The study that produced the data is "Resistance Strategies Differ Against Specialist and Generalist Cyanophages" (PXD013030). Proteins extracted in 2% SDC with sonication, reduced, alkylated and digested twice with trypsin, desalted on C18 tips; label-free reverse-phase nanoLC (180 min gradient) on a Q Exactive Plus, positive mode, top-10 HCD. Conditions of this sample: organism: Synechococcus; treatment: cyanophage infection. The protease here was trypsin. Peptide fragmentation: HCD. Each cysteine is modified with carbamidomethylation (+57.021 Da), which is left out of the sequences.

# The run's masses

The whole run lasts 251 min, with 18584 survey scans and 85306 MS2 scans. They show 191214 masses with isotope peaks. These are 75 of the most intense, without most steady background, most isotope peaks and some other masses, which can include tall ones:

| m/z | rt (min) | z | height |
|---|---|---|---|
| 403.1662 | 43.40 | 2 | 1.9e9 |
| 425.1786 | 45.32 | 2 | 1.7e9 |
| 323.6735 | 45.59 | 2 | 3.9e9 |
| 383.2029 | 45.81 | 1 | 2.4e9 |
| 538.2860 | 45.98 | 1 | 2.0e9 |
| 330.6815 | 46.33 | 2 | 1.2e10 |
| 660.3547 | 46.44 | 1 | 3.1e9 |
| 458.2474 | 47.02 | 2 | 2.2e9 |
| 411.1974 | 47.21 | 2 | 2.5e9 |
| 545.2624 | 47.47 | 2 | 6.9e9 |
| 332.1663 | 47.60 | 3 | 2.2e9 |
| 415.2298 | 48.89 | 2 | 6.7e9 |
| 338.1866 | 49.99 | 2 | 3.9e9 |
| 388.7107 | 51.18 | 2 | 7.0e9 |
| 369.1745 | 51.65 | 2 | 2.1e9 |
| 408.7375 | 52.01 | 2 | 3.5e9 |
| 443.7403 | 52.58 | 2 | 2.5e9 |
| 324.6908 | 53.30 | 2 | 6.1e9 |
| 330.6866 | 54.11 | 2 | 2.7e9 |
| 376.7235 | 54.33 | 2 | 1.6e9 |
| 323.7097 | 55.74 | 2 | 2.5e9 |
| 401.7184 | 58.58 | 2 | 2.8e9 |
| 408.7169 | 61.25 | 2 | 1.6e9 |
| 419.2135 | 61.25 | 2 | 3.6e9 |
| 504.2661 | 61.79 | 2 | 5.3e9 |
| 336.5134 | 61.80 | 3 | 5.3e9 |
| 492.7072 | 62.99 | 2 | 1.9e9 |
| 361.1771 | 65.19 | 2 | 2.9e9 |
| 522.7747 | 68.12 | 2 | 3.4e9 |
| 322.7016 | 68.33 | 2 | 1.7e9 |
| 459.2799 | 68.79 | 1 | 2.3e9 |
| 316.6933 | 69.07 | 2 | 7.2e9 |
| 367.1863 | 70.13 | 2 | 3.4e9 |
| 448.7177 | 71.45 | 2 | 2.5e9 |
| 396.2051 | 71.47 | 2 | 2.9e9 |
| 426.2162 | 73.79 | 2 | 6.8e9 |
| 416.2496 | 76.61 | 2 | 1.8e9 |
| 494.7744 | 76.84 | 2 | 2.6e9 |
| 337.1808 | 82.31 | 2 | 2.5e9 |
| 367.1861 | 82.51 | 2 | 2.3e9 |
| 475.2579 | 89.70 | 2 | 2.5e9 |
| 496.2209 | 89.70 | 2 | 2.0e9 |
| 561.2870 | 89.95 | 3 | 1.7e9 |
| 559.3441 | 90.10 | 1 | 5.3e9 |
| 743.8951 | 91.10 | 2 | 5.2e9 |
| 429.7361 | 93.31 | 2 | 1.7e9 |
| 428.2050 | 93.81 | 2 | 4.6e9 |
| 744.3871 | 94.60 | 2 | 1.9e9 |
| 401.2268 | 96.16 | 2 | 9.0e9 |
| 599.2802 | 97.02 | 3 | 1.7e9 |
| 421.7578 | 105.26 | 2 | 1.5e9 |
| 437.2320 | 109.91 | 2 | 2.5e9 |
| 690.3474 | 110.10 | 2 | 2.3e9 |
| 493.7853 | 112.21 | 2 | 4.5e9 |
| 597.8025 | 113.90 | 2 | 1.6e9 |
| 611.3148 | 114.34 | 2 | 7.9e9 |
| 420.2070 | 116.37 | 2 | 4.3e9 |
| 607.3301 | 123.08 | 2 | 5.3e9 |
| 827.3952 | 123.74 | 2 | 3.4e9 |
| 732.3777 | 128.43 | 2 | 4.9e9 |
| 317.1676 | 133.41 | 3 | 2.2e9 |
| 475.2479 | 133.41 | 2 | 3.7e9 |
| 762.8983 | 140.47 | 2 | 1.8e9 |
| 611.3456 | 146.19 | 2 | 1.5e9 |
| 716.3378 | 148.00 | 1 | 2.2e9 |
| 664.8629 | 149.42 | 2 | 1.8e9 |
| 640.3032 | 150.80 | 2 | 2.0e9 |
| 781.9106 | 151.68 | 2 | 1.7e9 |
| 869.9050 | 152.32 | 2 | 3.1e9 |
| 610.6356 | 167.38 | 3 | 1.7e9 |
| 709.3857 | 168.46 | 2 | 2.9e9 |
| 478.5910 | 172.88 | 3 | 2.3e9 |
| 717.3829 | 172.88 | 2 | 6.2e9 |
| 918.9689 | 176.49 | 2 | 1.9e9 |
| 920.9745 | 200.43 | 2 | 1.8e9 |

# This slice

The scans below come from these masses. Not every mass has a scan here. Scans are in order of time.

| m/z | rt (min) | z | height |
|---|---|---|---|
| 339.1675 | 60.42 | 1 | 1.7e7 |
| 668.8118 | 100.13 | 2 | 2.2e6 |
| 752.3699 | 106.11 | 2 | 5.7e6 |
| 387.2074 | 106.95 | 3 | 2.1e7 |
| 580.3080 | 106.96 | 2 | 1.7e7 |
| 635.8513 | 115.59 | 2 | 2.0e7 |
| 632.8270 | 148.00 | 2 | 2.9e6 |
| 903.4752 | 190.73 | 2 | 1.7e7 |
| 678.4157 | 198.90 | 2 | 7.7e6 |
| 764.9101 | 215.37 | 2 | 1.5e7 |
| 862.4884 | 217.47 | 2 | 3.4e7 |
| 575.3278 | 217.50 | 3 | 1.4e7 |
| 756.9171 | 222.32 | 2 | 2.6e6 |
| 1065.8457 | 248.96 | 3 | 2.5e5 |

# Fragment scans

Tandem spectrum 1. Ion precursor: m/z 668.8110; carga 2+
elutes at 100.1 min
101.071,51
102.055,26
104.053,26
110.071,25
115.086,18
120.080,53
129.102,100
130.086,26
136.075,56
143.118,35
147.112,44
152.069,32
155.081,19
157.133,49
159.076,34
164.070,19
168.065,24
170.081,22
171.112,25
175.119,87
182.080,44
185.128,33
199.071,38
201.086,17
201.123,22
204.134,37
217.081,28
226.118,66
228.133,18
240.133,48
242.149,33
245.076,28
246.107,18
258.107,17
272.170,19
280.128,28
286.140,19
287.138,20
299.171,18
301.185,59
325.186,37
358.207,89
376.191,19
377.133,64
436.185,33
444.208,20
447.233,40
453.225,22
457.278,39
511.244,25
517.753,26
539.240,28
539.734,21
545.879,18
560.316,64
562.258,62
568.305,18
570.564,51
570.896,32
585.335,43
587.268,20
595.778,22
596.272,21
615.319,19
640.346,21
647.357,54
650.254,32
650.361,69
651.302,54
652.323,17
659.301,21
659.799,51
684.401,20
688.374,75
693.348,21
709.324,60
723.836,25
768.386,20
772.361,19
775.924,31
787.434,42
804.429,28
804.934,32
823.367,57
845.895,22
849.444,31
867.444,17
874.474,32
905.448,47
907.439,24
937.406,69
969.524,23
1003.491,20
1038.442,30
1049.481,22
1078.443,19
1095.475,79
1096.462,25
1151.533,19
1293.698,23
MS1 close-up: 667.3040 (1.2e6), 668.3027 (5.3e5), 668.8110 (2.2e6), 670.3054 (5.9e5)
Best match: GALGTNNFDANSR - highly likely, 90%
Assigned peaks: {"a2": 101.07, "Imm-F": 120.08, "y1": 175.12, "b3": 242.15, "b4": 299.17, "y3": 376.19, "y4": 447.23, "y10-H2O++": 539.24, "y10-NH3++": 539.73, "y5": 562.26, "y11-H2O++": 595.78, "y11-NH3++": 596.27, "precursor-H2O++": 659.80, "y6": 709.32, "y7": 823.37, "y8": 937.41, "y9": 1038.44, "y10-NH3": 1078.44, "y10": 1095.48}

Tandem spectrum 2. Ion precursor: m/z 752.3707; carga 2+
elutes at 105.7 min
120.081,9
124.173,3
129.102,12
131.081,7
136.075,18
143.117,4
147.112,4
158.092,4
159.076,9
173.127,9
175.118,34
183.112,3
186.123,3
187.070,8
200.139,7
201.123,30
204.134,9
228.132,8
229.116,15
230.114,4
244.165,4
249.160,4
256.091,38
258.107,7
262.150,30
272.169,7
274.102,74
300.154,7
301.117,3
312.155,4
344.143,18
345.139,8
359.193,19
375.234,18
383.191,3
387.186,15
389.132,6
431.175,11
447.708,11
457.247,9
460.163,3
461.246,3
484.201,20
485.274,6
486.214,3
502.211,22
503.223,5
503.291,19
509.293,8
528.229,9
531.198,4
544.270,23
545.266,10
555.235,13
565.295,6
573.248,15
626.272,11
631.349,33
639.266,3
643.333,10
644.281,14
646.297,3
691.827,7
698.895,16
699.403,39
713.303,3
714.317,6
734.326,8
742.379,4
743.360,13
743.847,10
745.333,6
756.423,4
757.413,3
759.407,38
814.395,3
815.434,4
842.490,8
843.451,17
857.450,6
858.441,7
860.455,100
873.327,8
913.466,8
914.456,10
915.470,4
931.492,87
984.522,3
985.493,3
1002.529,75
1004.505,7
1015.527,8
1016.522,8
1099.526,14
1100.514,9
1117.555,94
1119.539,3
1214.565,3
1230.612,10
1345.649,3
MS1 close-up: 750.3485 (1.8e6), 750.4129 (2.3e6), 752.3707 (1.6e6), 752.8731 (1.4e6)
Best match: ASDLDAATQQQLSR - almost certain, 99%
Assigned peaks: {"a2": 131.08, "y1-NH3": 158.09, "b2": 159.08, "internal LS-CO": 173.13, "y1": 175.12, "internal LS-H2O": 183.11, "internal DA": 187.07, "internal LS": 201.12, "internal DL": 229.12, "internal TQ": 230.11, "b3-H2O": 256.09, "internal DAA": 258.11, "y2": 262.15, "b3": 274.10, "internal LDA": 300.15, "internal DLD": 344.14, "a4": 359.19, "y3": 375.23, "b4": 387.19, "internal SDLD": 431.18, "y8-H2O++": 457.25, "b5-H2O": 484.20, "b5": 502.21, "y4": 503.29, "b6-H2O": 555.24, "b6": 573.25, "b7-H2O": 626.27, "y5": 631.35, "b7": 644.28, "y6-NH3": 742.38, "precursor-H2O++": 743.36, "b8": 745.33, "y6": 759.41, "y7": 860.46, "y8": 931.49, "y9-H2O": 984.52, "y9-NH3": 985.49, "y9": 1002.53, "y10": 1117.56}

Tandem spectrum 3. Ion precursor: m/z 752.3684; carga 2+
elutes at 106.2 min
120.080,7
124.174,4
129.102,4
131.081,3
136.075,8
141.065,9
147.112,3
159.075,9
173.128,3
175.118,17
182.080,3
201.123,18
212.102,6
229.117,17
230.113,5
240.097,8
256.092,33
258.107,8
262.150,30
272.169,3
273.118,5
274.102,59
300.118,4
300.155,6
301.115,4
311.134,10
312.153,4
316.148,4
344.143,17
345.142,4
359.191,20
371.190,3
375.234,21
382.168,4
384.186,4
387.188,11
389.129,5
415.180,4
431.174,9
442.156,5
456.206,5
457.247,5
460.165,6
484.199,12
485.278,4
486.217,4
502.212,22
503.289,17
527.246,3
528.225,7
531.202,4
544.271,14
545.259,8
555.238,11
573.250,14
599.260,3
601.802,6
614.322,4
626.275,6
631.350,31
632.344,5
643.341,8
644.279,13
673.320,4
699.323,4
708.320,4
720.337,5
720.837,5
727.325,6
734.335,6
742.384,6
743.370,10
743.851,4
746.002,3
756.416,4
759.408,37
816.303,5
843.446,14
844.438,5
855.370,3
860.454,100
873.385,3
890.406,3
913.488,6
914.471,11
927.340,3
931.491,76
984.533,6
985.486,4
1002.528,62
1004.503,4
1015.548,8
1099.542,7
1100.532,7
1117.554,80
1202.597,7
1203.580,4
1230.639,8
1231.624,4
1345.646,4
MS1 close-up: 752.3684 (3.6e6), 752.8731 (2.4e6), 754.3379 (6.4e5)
The same precursor as scan 2 and at about the same time. Shared peaks include scan 2's y3, y4, y5, y6, y7, y8, y9 and y10.
Best match: ASDLDAATQQQLSR - almost certain, 99%
Assigned peaks: {"a2": 131.08, "b2-H2O": 141.07, "b2": 159.08, "internal LS-CO": 173.13, "y1": 175.12, "internal LS": 201.12, "internal TQ-H2O": 212.10, "internal DL": 229.12, "internal TQ": 230.11, "b3-H2O": 256.09, "internal DAA": 258.11, "y2": 262.15, "b3": 274.10, "internal LDA": 300.16, "internal SDL": 316.15, "internal DLD": 344.14, "a4": 359.19, "internal LDAA": 371.19, "y3": 375.23, "b4": 387.19, "internal DLDA": 415.18, "internal SDLD": 431.17, "y8-H2O++": 457.25, "b5-H2O": 484.20, "y4-H2O": 485.28, "b5": 502.21, "y4": 503.29, "b6-H2O": 555.24, "b6": 573.25, "y5-NH3": 614.32, "b7-H2O": 626.28, "y5": 631.35, "b8-H2O": 727.33, "y6-NH3": 742.38, "precursor-H2O++": 743.37, "precursor-NH3++": 743.85, "y6": 759.41, "y7": 860.45, "b9": 873.39, "y8-H2O": 913.49, "y8-NH3": 914.47, "y8": 931.49, "y9": 1002.53, "y10-H2O": 1099.54, "y10-NH3": 1100.53, "y10": 1117.55, "y11": 1230.64}

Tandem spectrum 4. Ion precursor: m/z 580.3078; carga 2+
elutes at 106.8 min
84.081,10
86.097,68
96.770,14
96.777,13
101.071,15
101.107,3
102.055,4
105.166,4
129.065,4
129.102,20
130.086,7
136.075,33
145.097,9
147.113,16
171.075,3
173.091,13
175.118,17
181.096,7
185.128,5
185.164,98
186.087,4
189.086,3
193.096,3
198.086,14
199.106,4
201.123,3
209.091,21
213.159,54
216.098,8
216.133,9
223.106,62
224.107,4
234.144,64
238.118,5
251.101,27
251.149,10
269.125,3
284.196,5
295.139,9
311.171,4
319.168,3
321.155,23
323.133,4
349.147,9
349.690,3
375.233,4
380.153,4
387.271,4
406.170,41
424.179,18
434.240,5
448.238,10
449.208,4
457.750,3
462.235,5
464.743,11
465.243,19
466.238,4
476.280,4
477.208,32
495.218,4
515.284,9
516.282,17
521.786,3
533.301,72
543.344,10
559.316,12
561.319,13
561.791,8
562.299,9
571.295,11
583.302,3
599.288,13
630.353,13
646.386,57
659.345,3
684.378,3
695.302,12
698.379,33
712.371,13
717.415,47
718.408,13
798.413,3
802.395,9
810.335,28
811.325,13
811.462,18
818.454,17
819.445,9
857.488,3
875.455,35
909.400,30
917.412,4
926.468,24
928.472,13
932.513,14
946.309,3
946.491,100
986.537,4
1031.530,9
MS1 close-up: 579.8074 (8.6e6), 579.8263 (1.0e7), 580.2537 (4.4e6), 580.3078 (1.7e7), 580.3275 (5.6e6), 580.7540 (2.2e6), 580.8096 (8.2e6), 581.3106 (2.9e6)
Best match: EPGGTALGTSLR with an M+1 precursor - almost certain, 99%
Assigned peaks: {"Imm-L/I": 86.10, "a1": 102.06, "y1": 175.12, "internal GGT-H2O": 198.09, "a2": 199.11, "b2-H2O": 209.09, "internal GGT": 216.10, "b4-H2O": 323.13, "y3": 375.23, "b5-H2O": 424.18, "y10-H2O++": 457.75, "y4": 476.28, "b6-H2O": 495.22, "y11++": 515.28, "y5-NH3": 516.28, "y5": 533.30, "precursor-NH3++": 571.30, "y6": 646.39, "y7": 717.42, "y9-H2O": 857.49, "y10": 932.51}

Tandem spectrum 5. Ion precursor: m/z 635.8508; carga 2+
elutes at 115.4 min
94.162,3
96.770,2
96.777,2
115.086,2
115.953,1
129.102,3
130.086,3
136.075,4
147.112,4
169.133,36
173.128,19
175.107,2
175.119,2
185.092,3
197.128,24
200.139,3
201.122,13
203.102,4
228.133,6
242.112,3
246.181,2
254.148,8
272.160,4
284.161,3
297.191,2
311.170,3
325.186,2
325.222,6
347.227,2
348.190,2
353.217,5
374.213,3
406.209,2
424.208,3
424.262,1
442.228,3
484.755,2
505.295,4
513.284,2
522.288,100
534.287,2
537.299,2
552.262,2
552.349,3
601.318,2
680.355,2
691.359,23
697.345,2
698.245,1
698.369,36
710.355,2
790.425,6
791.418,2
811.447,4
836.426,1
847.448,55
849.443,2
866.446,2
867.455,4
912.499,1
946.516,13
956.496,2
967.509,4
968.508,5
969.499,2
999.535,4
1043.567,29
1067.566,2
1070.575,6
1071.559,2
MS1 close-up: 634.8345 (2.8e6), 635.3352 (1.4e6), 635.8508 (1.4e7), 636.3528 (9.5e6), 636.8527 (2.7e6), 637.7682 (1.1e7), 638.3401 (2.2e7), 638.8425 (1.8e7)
Best match: GGIPVGVGQ[Deamidated]GTTVK - highly likely, 95%
Assigned peaks: {"y1-H2O": 129.10, "y1-NH3": 130.09, "y1": 147.11, "internal PV-CO": 169.13, "internal TV-CO": 173.13, "internal TT-CO": 175.11, "internal TT-H2O": 185.09, "internal PV": 197.13, "a3": 200.14, "internal TV": 201.12, "internal TT": 203.10, "b3": 228.13, "y2": 246.18, "internal PVG": 254.15, "a4": 297.19, "b4": 325.19, "y3": 347.23, "internal PVGV": 353.22, "y5": 505.30, "y11-H2O++": 513.28, "y11++": 522.29, "y7": 691.36, "y8": 790.43, "y9": 847.45, "y10": 946.52, "y11": 1043.57}

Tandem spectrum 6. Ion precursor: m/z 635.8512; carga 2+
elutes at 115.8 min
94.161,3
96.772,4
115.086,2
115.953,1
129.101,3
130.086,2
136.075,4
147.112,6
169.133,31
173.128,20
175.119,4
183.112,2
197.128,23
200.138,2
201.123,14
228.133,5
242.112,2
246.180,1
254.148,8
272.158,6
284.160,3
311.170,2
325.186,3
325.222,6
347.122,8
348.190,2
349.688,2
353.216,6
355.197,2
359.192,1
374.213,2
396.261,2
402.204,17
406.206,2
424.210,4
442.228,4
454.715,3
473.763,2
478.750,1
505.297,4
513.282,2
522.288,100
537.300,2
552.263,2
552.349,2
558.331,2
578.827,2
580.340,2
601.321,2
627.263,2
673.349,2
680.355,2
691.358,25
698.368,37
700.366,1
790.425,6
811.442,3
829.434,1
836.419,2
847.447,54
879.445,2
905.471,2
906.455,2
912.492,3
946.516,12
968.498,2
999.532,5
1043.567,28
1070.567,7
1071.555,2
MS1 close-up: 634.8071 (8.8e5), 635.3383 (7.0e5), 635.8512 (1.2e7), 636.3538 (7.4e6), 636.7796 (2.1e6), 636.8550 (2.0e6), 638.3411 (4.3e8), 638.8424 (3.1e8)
The same precursor as scan 5 and at about the same time. The peaks in common include that scan's y2, y5, y7, y8, y9, y10, y11 and y11++.
Best match: GGIPVGVGQ[Deamidated]GTTVK - almost certain, 98%
Assigned peaks: {"y1-H2O": 129.10, "y1-NH3": 130.09, "y1": 147.11, "internal PV-CO": 169.13, "internal TV-CO": 173.13, "internal TV-H2O": 183.11, "internal PV": 197.13, "a3": 200.14, "internal TV": 201.12, "b3": 228.13, "y2": 246.18, "internal PVG": 254.15, "b4": 325.19, "internal PVGV": 353.22, "internal GTTV": 359.19, "y10++": 473.76, "y5": 505.30, "y11-H2O++": 513.28, "y11++": 522.29, "a7": 552.35, "y12++": 578.83, "b7": 580.34, "y7-H2O": 673.35, "y7": 691.36, "y8": 790.43, "y9-H2O": 829.43, "y9": 847.45, "b11-H2O": 906.46, "y10": 946.52, "y11": 1043.57}

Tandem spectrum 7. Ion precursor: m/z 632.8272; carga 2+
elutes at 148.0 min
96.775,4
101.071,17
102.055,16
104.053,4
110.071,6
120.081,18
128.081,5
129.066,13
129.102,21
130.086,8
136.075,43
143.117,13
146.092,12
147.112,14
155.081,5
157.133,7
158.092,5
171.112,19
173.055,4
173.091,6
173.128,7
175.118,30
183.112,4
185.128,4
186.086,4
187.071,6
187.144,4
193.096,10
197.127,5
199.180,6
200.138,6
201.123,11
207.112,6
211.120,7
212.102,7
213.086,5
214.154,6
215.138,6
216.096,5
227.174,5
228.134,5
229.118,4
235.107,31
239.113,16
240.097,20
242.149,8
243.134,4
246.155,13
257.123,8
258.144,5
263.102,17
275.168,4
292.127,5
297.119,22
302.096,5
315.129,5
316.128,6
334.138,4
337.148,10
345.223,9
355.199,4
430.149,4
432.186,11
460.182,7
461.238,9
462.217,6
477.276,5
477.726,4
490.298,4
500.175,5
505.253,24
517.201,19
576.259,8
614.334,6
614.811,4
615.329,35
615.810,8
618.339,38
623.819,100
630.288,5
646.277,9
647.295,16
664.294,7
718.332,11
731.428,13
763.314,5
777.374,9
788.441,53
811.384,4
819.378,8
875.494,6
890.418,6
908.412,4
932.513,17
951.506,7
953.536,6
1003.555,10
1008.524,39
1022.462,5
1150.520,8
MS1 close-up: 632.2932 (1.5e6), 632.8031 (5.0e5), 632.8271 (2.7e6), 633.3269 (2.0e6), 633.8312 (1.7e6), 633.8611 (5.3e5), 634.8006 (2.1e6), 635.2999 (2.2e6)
Best match: QQGYGLLCVAR - almost certain, 99%
Assigned peaks: {"a1": 101.07, "Imm-Y": 136.08, "internal GL-CO": 143.12, "y1-NH3": 158.09, "internal GL": 171.11, "y1": 175.12, "internal QG": 186.09, "internal LL-CO": 199.18, "internal LL": 227.17, "b2-H2O": 239.11, "b2-NH3": 240.10, "y2": 246.16, "b2": 257.12, "b3-NH3": 297.12, "y3": 345.22, "b4-NH3": 460.18, "y4": 505.25, "b5-NH3": 517.20, "y5": 618.34, "precursor-H2O++": 623.82, "b6-NH3": 630.29, "y7": 788.44, "y8": 951.51, "y9": 1008.52}

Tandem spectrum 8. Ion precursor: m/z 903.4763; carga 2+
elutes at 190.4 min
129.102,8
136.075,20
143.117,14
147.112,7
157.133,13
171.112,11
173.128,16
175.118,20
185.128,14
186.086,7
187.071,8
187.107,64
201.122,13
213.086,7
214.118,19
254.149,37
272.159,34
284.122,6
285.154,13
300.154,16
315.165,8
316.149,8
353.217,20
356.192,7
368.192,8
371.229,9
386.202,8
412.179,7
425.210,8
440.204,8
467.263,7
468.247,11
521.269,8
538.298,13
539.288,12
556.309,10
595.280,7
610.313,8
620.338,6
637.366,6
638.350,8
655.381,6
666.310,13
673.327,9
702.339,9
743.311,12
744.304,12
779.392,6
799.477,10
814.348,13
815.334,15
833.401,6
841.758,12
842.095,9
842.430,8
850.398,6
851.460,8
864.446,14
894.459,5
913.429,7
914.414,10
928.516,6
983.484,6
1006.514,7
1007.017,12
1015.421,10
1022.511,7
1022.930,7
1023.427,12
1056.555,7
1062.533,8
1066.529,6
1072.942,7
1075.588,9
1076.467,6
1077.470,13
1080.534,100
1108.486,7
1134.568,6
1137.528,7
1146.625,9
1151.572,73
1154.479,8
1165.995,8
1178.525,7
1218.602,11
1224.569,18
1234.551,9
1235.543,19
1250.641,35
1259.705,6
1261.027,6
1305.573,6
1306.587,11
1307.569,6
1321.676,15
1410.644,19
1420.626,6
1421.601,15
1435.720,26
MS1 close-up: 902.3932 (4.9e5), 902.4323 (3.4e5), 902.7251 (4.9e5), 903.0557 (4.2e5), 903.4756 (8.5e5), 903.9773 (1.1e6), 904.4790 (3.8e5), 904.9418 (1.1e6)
Best match: GITVNAVAPGFIATDMTK - almost certain, 99%
Assigned peaks: {"y1-H2O": 129.10, "a2": 143.12, "y1": 147.11, "b2": 171.11, "b3-H2O": 254.15, "b3": 272.16, "internal VNA": 285.15, "internal TVN": 315.17, "b4-H2O": 353.22, "internal NAVA": 356.19, "b4": 371.23, "internal TVNA": 386.20, "b5-H2O": 467.26, "b5-NH3": 468.25, "b6-H2O": 538.30, "b6": 556.31, "y5": 595.28, "b7-H2O": 637.37, "b7-NH3": 638.35, "b7": 655.38, "y6": 666.31, "y7": 779.39, "y9": 983.48, "y10-H2O": 1062.53, "y10": 1080.53, "y11": 1151.57, "y12": 1250.64, "y13": 1321.68, "y14": 1435.72}

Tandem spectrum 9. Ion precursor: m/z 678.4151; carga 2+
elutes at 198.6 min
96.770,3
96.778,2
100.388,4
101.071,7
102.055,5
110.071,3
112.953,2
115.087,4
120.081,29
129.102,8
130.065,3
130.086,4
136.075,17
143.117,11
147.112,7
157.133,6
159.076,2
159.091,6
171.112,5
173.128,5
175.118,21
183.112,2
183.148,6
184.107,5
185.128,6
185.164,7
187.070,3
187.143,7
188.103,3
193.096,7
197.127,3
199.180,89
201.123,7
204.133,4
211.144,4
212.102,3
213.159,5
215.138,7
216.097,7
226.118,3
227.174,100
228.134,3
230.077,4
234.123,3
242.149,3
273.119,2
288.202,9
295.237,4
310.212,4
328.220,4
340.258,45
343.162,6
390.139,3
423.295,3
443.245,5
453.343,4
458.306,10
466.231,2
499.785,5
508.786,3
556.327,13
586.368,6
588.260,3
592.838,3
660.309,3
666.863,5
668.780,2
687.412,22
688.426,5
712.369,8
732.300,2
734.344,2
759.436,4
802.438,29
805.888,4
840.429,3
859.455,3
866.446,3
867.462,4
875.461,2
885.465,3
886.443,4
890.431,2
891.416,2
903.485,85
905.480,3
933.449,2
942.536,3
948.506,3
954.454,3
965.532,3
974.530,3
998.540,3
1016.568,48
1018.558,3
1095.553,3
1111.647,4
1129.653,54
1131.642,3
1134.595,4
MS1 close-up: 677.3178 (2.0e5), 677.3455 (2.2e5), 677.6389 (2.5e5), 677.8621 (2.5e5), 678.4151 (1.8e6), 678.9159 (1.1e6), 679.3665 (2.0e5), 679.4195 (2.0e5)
Best match: LILLTDTQGILR - almost certain, 99%
Assigned peaks: {"Imm-Q": 101.07, "internal GI-CO": 143.12, "internal GI": 171.11, "y1": 175.12, "internal LT-CO": 187.14, "internal LT-H2O": 197.13, "a2": 199.18, "internal LT": 215.14, "b2": 227.17, "y2": 288.20, "internal LLT-H2O": 310.21, "internal LLT": 328.22, "b3": 340.26, "y8-H2O++": 443.25, "b4": 453.34, "y4": 458.31, "y9-H2O++": 499.79, "y9++": 508.79, "y10-H2O++": 556.33, "y5": 586.37, "y6": 687.41, "y7": 802.44, "y8": 903.49, "y9": 1016.57, "y10-H2O": 1111.65, "y10": 1129.65}

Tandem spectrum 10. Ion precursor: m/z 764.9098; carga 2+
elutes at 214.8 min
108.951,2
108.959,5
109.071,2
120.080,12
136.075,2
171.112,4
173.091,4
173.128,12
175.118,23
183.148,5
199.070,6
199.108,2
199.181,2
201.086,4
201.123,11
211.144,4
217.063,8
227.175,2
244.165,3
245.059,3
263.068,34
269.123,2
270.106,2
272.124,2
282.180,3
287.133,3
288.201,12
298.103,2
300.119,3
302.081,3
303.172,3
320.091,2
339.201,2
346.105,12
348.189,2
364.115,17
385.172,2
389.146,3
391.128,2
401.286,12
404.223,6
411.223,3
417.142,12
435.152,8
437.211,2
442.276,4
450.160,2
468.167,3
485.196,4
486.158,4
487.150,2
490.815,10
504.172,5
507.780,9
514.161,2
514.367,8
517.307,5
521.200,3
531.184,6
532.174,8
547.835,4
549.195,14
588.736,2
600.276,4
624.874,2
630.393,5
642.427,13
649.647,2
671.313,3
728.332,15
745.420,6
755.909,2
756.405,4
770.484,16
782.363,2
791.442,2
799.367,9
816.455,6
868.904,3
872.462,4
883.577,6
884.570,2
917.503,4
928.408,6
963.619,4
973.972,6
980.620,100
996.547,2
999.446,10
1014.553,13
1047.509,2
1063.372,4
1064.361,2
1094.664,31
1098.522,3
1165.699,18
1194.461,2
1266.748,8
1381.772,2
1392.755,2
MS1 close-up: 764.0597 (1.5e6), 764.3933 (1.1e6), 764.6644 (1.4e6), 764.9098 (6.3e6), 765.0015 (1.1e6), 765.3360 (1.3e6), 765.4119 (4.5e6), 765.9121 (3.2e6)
Best match: unidentified

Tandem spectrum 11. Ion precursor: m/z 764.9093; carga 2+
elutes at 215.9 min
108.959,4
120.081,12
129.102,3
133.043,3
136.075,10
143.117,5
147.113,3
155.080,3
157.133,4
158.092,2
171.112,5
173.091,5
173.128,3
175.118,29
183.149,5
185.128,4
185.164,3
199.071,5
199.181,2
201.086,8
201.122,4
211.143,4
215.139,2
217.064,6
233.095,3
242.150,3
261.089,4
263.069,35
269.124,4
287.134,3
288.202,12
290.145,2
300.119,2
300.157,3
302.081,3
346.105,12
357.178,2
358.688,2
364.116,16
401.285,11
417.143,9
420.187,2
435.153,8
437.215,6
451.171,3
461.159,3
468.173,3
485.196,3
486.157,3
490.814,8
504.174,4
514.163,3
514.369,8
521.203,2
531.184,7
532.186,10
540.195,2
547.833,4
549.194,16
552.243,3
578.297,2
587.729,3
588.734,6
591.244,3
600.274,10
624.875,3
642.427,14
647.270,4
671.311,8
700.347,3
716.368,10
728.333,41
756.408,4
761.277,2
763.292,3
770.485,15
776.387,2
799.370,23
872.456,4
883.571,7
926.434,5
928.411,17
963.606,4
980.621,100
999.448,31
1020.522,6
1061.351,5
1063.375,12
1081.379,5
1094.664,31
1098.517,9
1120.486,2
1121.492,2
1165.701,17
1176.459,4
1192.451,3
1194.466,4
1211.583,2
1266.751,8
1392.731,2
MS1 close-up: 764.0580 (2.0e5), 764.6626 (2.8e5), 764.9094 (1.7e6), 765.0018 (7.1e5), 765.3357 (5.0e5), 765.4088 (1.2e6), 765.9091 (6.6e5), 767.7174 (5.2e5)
Best match: no reliable match

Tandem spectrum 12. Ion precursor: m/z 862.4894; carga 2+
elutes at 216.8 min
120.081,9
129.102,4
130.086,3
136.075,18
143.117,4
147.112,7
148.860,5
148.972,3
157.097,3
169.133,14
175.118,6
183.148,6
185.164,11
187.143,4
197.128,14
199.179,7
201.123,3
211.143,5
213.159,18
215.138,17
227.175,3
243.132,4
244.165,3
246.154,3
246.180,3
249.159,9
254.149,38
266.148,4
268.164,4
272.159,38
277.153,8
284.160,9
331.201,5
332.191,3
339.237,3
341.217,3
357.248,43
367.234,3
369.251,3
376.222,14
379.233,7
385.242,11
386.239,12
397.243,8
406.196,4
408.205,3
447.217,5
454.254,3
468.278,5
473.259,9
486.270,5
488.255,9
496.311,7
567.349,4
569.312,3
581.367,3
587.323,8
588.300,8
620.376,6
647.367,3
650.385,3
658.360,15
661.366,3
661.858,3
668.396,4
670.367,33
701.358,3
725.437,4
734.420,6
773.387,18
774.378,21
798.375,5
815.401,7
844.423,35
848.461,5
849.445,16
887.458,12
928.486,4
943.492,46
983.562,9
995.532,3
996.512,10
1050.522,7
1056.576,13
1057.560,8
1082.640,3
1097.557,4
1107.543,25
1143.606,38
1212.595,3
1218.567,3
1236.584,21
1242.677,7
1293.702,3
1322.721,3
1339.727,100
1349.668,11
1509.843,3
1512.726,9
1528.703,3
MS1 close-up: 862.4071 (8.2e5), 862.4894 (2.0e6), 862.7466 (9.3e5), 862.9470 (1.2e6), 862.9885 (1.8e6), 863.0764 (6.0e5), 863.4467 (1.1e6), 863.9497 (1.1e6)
Best match: ITGLPVSIVADAVNQAR - almost certain, 99%
Assigned peaks: {"y1": 175.12, "internal LP-CO": 183.15, "internal IV-CO": 185.16, "a2": 187.14, "b2-H2O": 197.13, "internal SI": 201.12, "internal LP": 211.14, "internal IV": 213.16, "b2": 215.14, "a3": 244.17, "y2": 246.15, "b3-H2O": 254.15, "internal PVS-H2O": 266.15, "internal GLP": 268.16, "b3": 272.16, "internal PVS": 284.16, "a4": 357.25, "b4-H2O": 367.23, "b4": 385.24, "internal LPVS": 397.24, "y4": 488.26, "internal PVSIV": 496.31, "internal PVSIVA": 567.35, "b6": 581.37, "y5": 587.32, "b7-H2O": 650.39, "y6": 658.36, "y13-H2O++": 661.37, "y13-NH3++": 661.86, "b7": 668.40, "y13++": 670.37, "y7": 773.39, "y8": 844.42, "y9": 943.49, "y10": 1056.58, "y11": 1143.61, "y12": 1242.68, "y13": 1339.73, "y15": 1509.84}

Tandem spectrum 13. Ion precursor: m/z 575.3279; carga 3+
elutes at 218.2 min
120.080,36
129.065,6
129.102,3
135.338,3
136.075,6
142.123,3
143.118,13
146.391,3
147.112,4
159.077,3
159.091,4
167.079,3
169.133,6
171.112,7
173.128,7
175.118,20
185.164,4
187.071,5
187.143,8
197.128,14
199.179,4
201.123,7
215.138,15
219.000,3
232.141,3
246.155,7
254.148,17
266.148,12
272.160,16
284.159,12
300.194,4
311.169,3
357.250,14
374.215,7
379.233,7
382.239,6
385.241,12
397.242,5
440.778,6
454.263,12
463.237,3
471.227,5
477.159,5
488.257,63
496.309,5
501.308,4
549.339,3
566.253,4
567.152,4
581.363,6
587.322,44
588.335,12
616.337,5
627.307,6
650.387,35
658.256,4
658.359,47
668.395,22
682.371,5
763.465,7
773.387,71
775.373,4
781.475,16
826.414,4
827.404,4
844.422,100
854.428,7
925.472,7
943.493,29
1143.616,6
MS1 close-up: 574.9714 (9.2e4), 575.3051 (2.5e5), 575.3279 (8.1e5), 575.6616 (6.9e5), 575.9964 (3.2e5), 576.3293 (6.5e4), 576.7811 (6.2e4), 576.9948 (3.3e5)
Same neutral mass as scan 12, in a different charge state. The peaks in common include scan 12's y2, y4, y5, y6, y7, y8, y9 and y11.
Best match: ITGLPVSIVADAVNQAR - almost certain, 99%
Assigned peaks: {"internal GL-CO": 143.12, "internal TG": 159.08, "internal GL": 171.11, "internal SI-CO": 173.13, "y1": 175.12, "internal AD": 187.07, "a2": 187.14, "b2-H2O": 197.13, "internal SI": 201.12, "b2": 215.14, "y2": 246.16, "b3-H2O": 254.15, "internal PVS-H2O": 266.15, "b3": 272.16, "internal PVS": 284.16, "a4": 357.25, "y3": 374.22, "b4": 385.24, "internal LPVS": 397.24, "y4-NH3": 471.23, "y4": 488.26, "internal PVSIV": 496.31, "b6": 581.36, "y5": 587.32, "b7-H2O": 650.39, "y6": 658.36, "b7": 668.40, "b8-H2O": 763.47, "y7": 773.39, "b8": 781.48, "y8-H2O": 826.41, "y8-NH3": 827.40, "y8": 844.42, "y9-H2O": 925.47, "y9": 943.49, "y11": 1143.62}

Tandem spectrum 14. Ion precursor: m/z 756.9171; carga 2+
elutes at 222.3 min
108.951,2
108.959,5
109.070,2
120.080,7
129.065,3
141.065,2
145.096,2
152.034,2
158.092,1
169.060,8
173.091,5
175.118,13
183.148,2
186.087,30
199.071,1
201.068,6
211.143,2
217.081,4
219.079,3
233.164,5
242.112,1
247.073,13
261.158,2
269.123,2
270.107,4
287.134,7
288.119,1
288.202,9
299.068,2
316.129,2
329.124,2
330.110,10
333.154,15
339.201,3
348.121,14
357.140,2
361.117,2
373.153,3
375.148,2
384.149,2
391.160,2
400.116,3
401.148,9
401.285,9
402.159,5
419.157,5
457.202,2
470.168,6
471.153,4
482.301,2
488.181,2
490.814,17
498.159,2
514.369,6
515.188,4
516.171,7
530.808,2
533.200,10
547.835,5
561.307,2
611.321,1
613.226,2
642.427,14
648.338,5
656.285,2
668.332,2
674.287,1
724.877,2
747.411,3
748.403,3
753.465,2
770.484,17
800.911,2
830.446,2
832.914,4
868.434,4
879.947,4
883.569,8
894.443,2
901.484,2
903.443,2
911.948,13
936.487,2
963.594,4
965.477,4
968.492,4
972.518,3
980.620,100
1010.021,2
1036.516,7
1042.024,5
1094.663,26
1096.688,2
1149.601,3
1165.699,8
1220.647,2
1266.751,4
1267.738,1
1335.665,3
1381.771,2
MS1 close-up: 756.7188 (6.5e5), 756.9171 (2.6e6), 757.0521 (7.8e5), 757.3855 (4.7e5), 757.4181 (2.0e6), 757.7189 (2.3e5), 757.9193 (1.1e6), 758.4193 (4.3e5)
Best match: no peptide assigned

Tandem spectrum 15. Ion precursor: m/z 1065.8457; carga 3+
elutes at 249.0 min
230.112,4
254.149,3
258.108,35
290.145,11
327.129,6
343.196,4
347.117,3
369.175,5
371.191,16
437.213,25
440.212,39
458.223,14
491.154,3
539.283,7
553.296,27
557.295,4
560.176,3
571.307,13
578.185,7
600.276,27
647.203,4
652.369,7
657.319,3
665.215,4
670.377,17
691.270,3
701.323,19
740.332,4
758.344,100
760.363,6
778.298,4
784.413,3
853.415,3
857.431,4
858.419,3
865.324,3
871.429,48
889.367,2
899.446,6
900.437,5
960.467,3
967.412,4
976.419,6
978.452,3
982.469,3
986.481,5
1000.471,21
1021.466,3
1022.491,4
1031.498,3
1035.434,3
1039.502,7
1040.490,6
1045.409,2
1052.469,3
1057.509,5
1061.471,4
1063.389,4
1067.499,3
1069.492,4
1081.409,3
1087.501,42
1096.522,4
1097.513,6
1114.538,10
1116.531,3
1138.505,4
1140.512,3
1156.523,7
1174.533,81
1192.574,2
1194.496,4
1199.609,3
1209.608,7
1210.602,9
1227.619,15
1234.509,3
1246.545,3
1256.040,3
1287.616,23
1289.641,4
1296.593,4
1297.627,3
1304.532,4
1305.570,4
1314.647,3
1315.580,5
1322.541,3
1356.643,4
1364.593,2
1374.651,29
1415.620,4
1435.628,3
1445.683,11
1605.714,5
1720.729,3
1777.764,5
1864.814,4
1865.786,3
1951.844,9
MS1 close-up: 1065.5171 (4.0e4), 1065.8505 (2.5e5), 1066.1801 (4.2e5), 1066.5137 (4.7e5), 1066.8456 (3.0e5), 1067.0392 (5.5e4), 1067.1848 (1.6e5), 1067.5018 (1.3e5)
Best match: no peptide assigned

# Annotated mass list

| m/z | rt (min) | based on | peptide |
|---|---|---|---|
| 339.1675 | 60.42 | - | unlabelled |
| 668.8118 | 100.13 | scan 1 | GALGTNNFDANSR |
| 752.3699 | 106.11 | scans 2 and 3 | ASDLDAATQQQLSR |
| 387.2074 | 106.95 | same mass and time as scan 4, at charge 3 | EPGGTALGTSLR with an M+1 precursor |
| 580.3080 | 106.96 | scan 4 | EPGGTALGTSLR with an M+1 precursor |
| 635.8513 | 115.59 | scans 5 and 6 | GGIPVGVGQ[Deamidated]GTTVK |
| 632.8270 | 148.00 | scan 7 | QQGYGLLCVAR |
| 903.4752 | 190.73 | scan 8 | GITVNAVAPGFIATDMTK |
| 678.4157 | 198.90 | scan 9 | LILLTDTQGILR |
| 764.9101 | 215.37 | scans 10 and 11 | unlabelled |
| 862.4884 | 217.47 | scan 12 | ITGLPVSIVADAVNQAR |
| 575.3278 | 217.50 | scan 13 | ITGLPVSIVADAVNQAR |
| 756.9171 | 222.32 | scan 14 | unlabelled |
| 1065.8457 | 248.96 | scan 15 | unlabelled |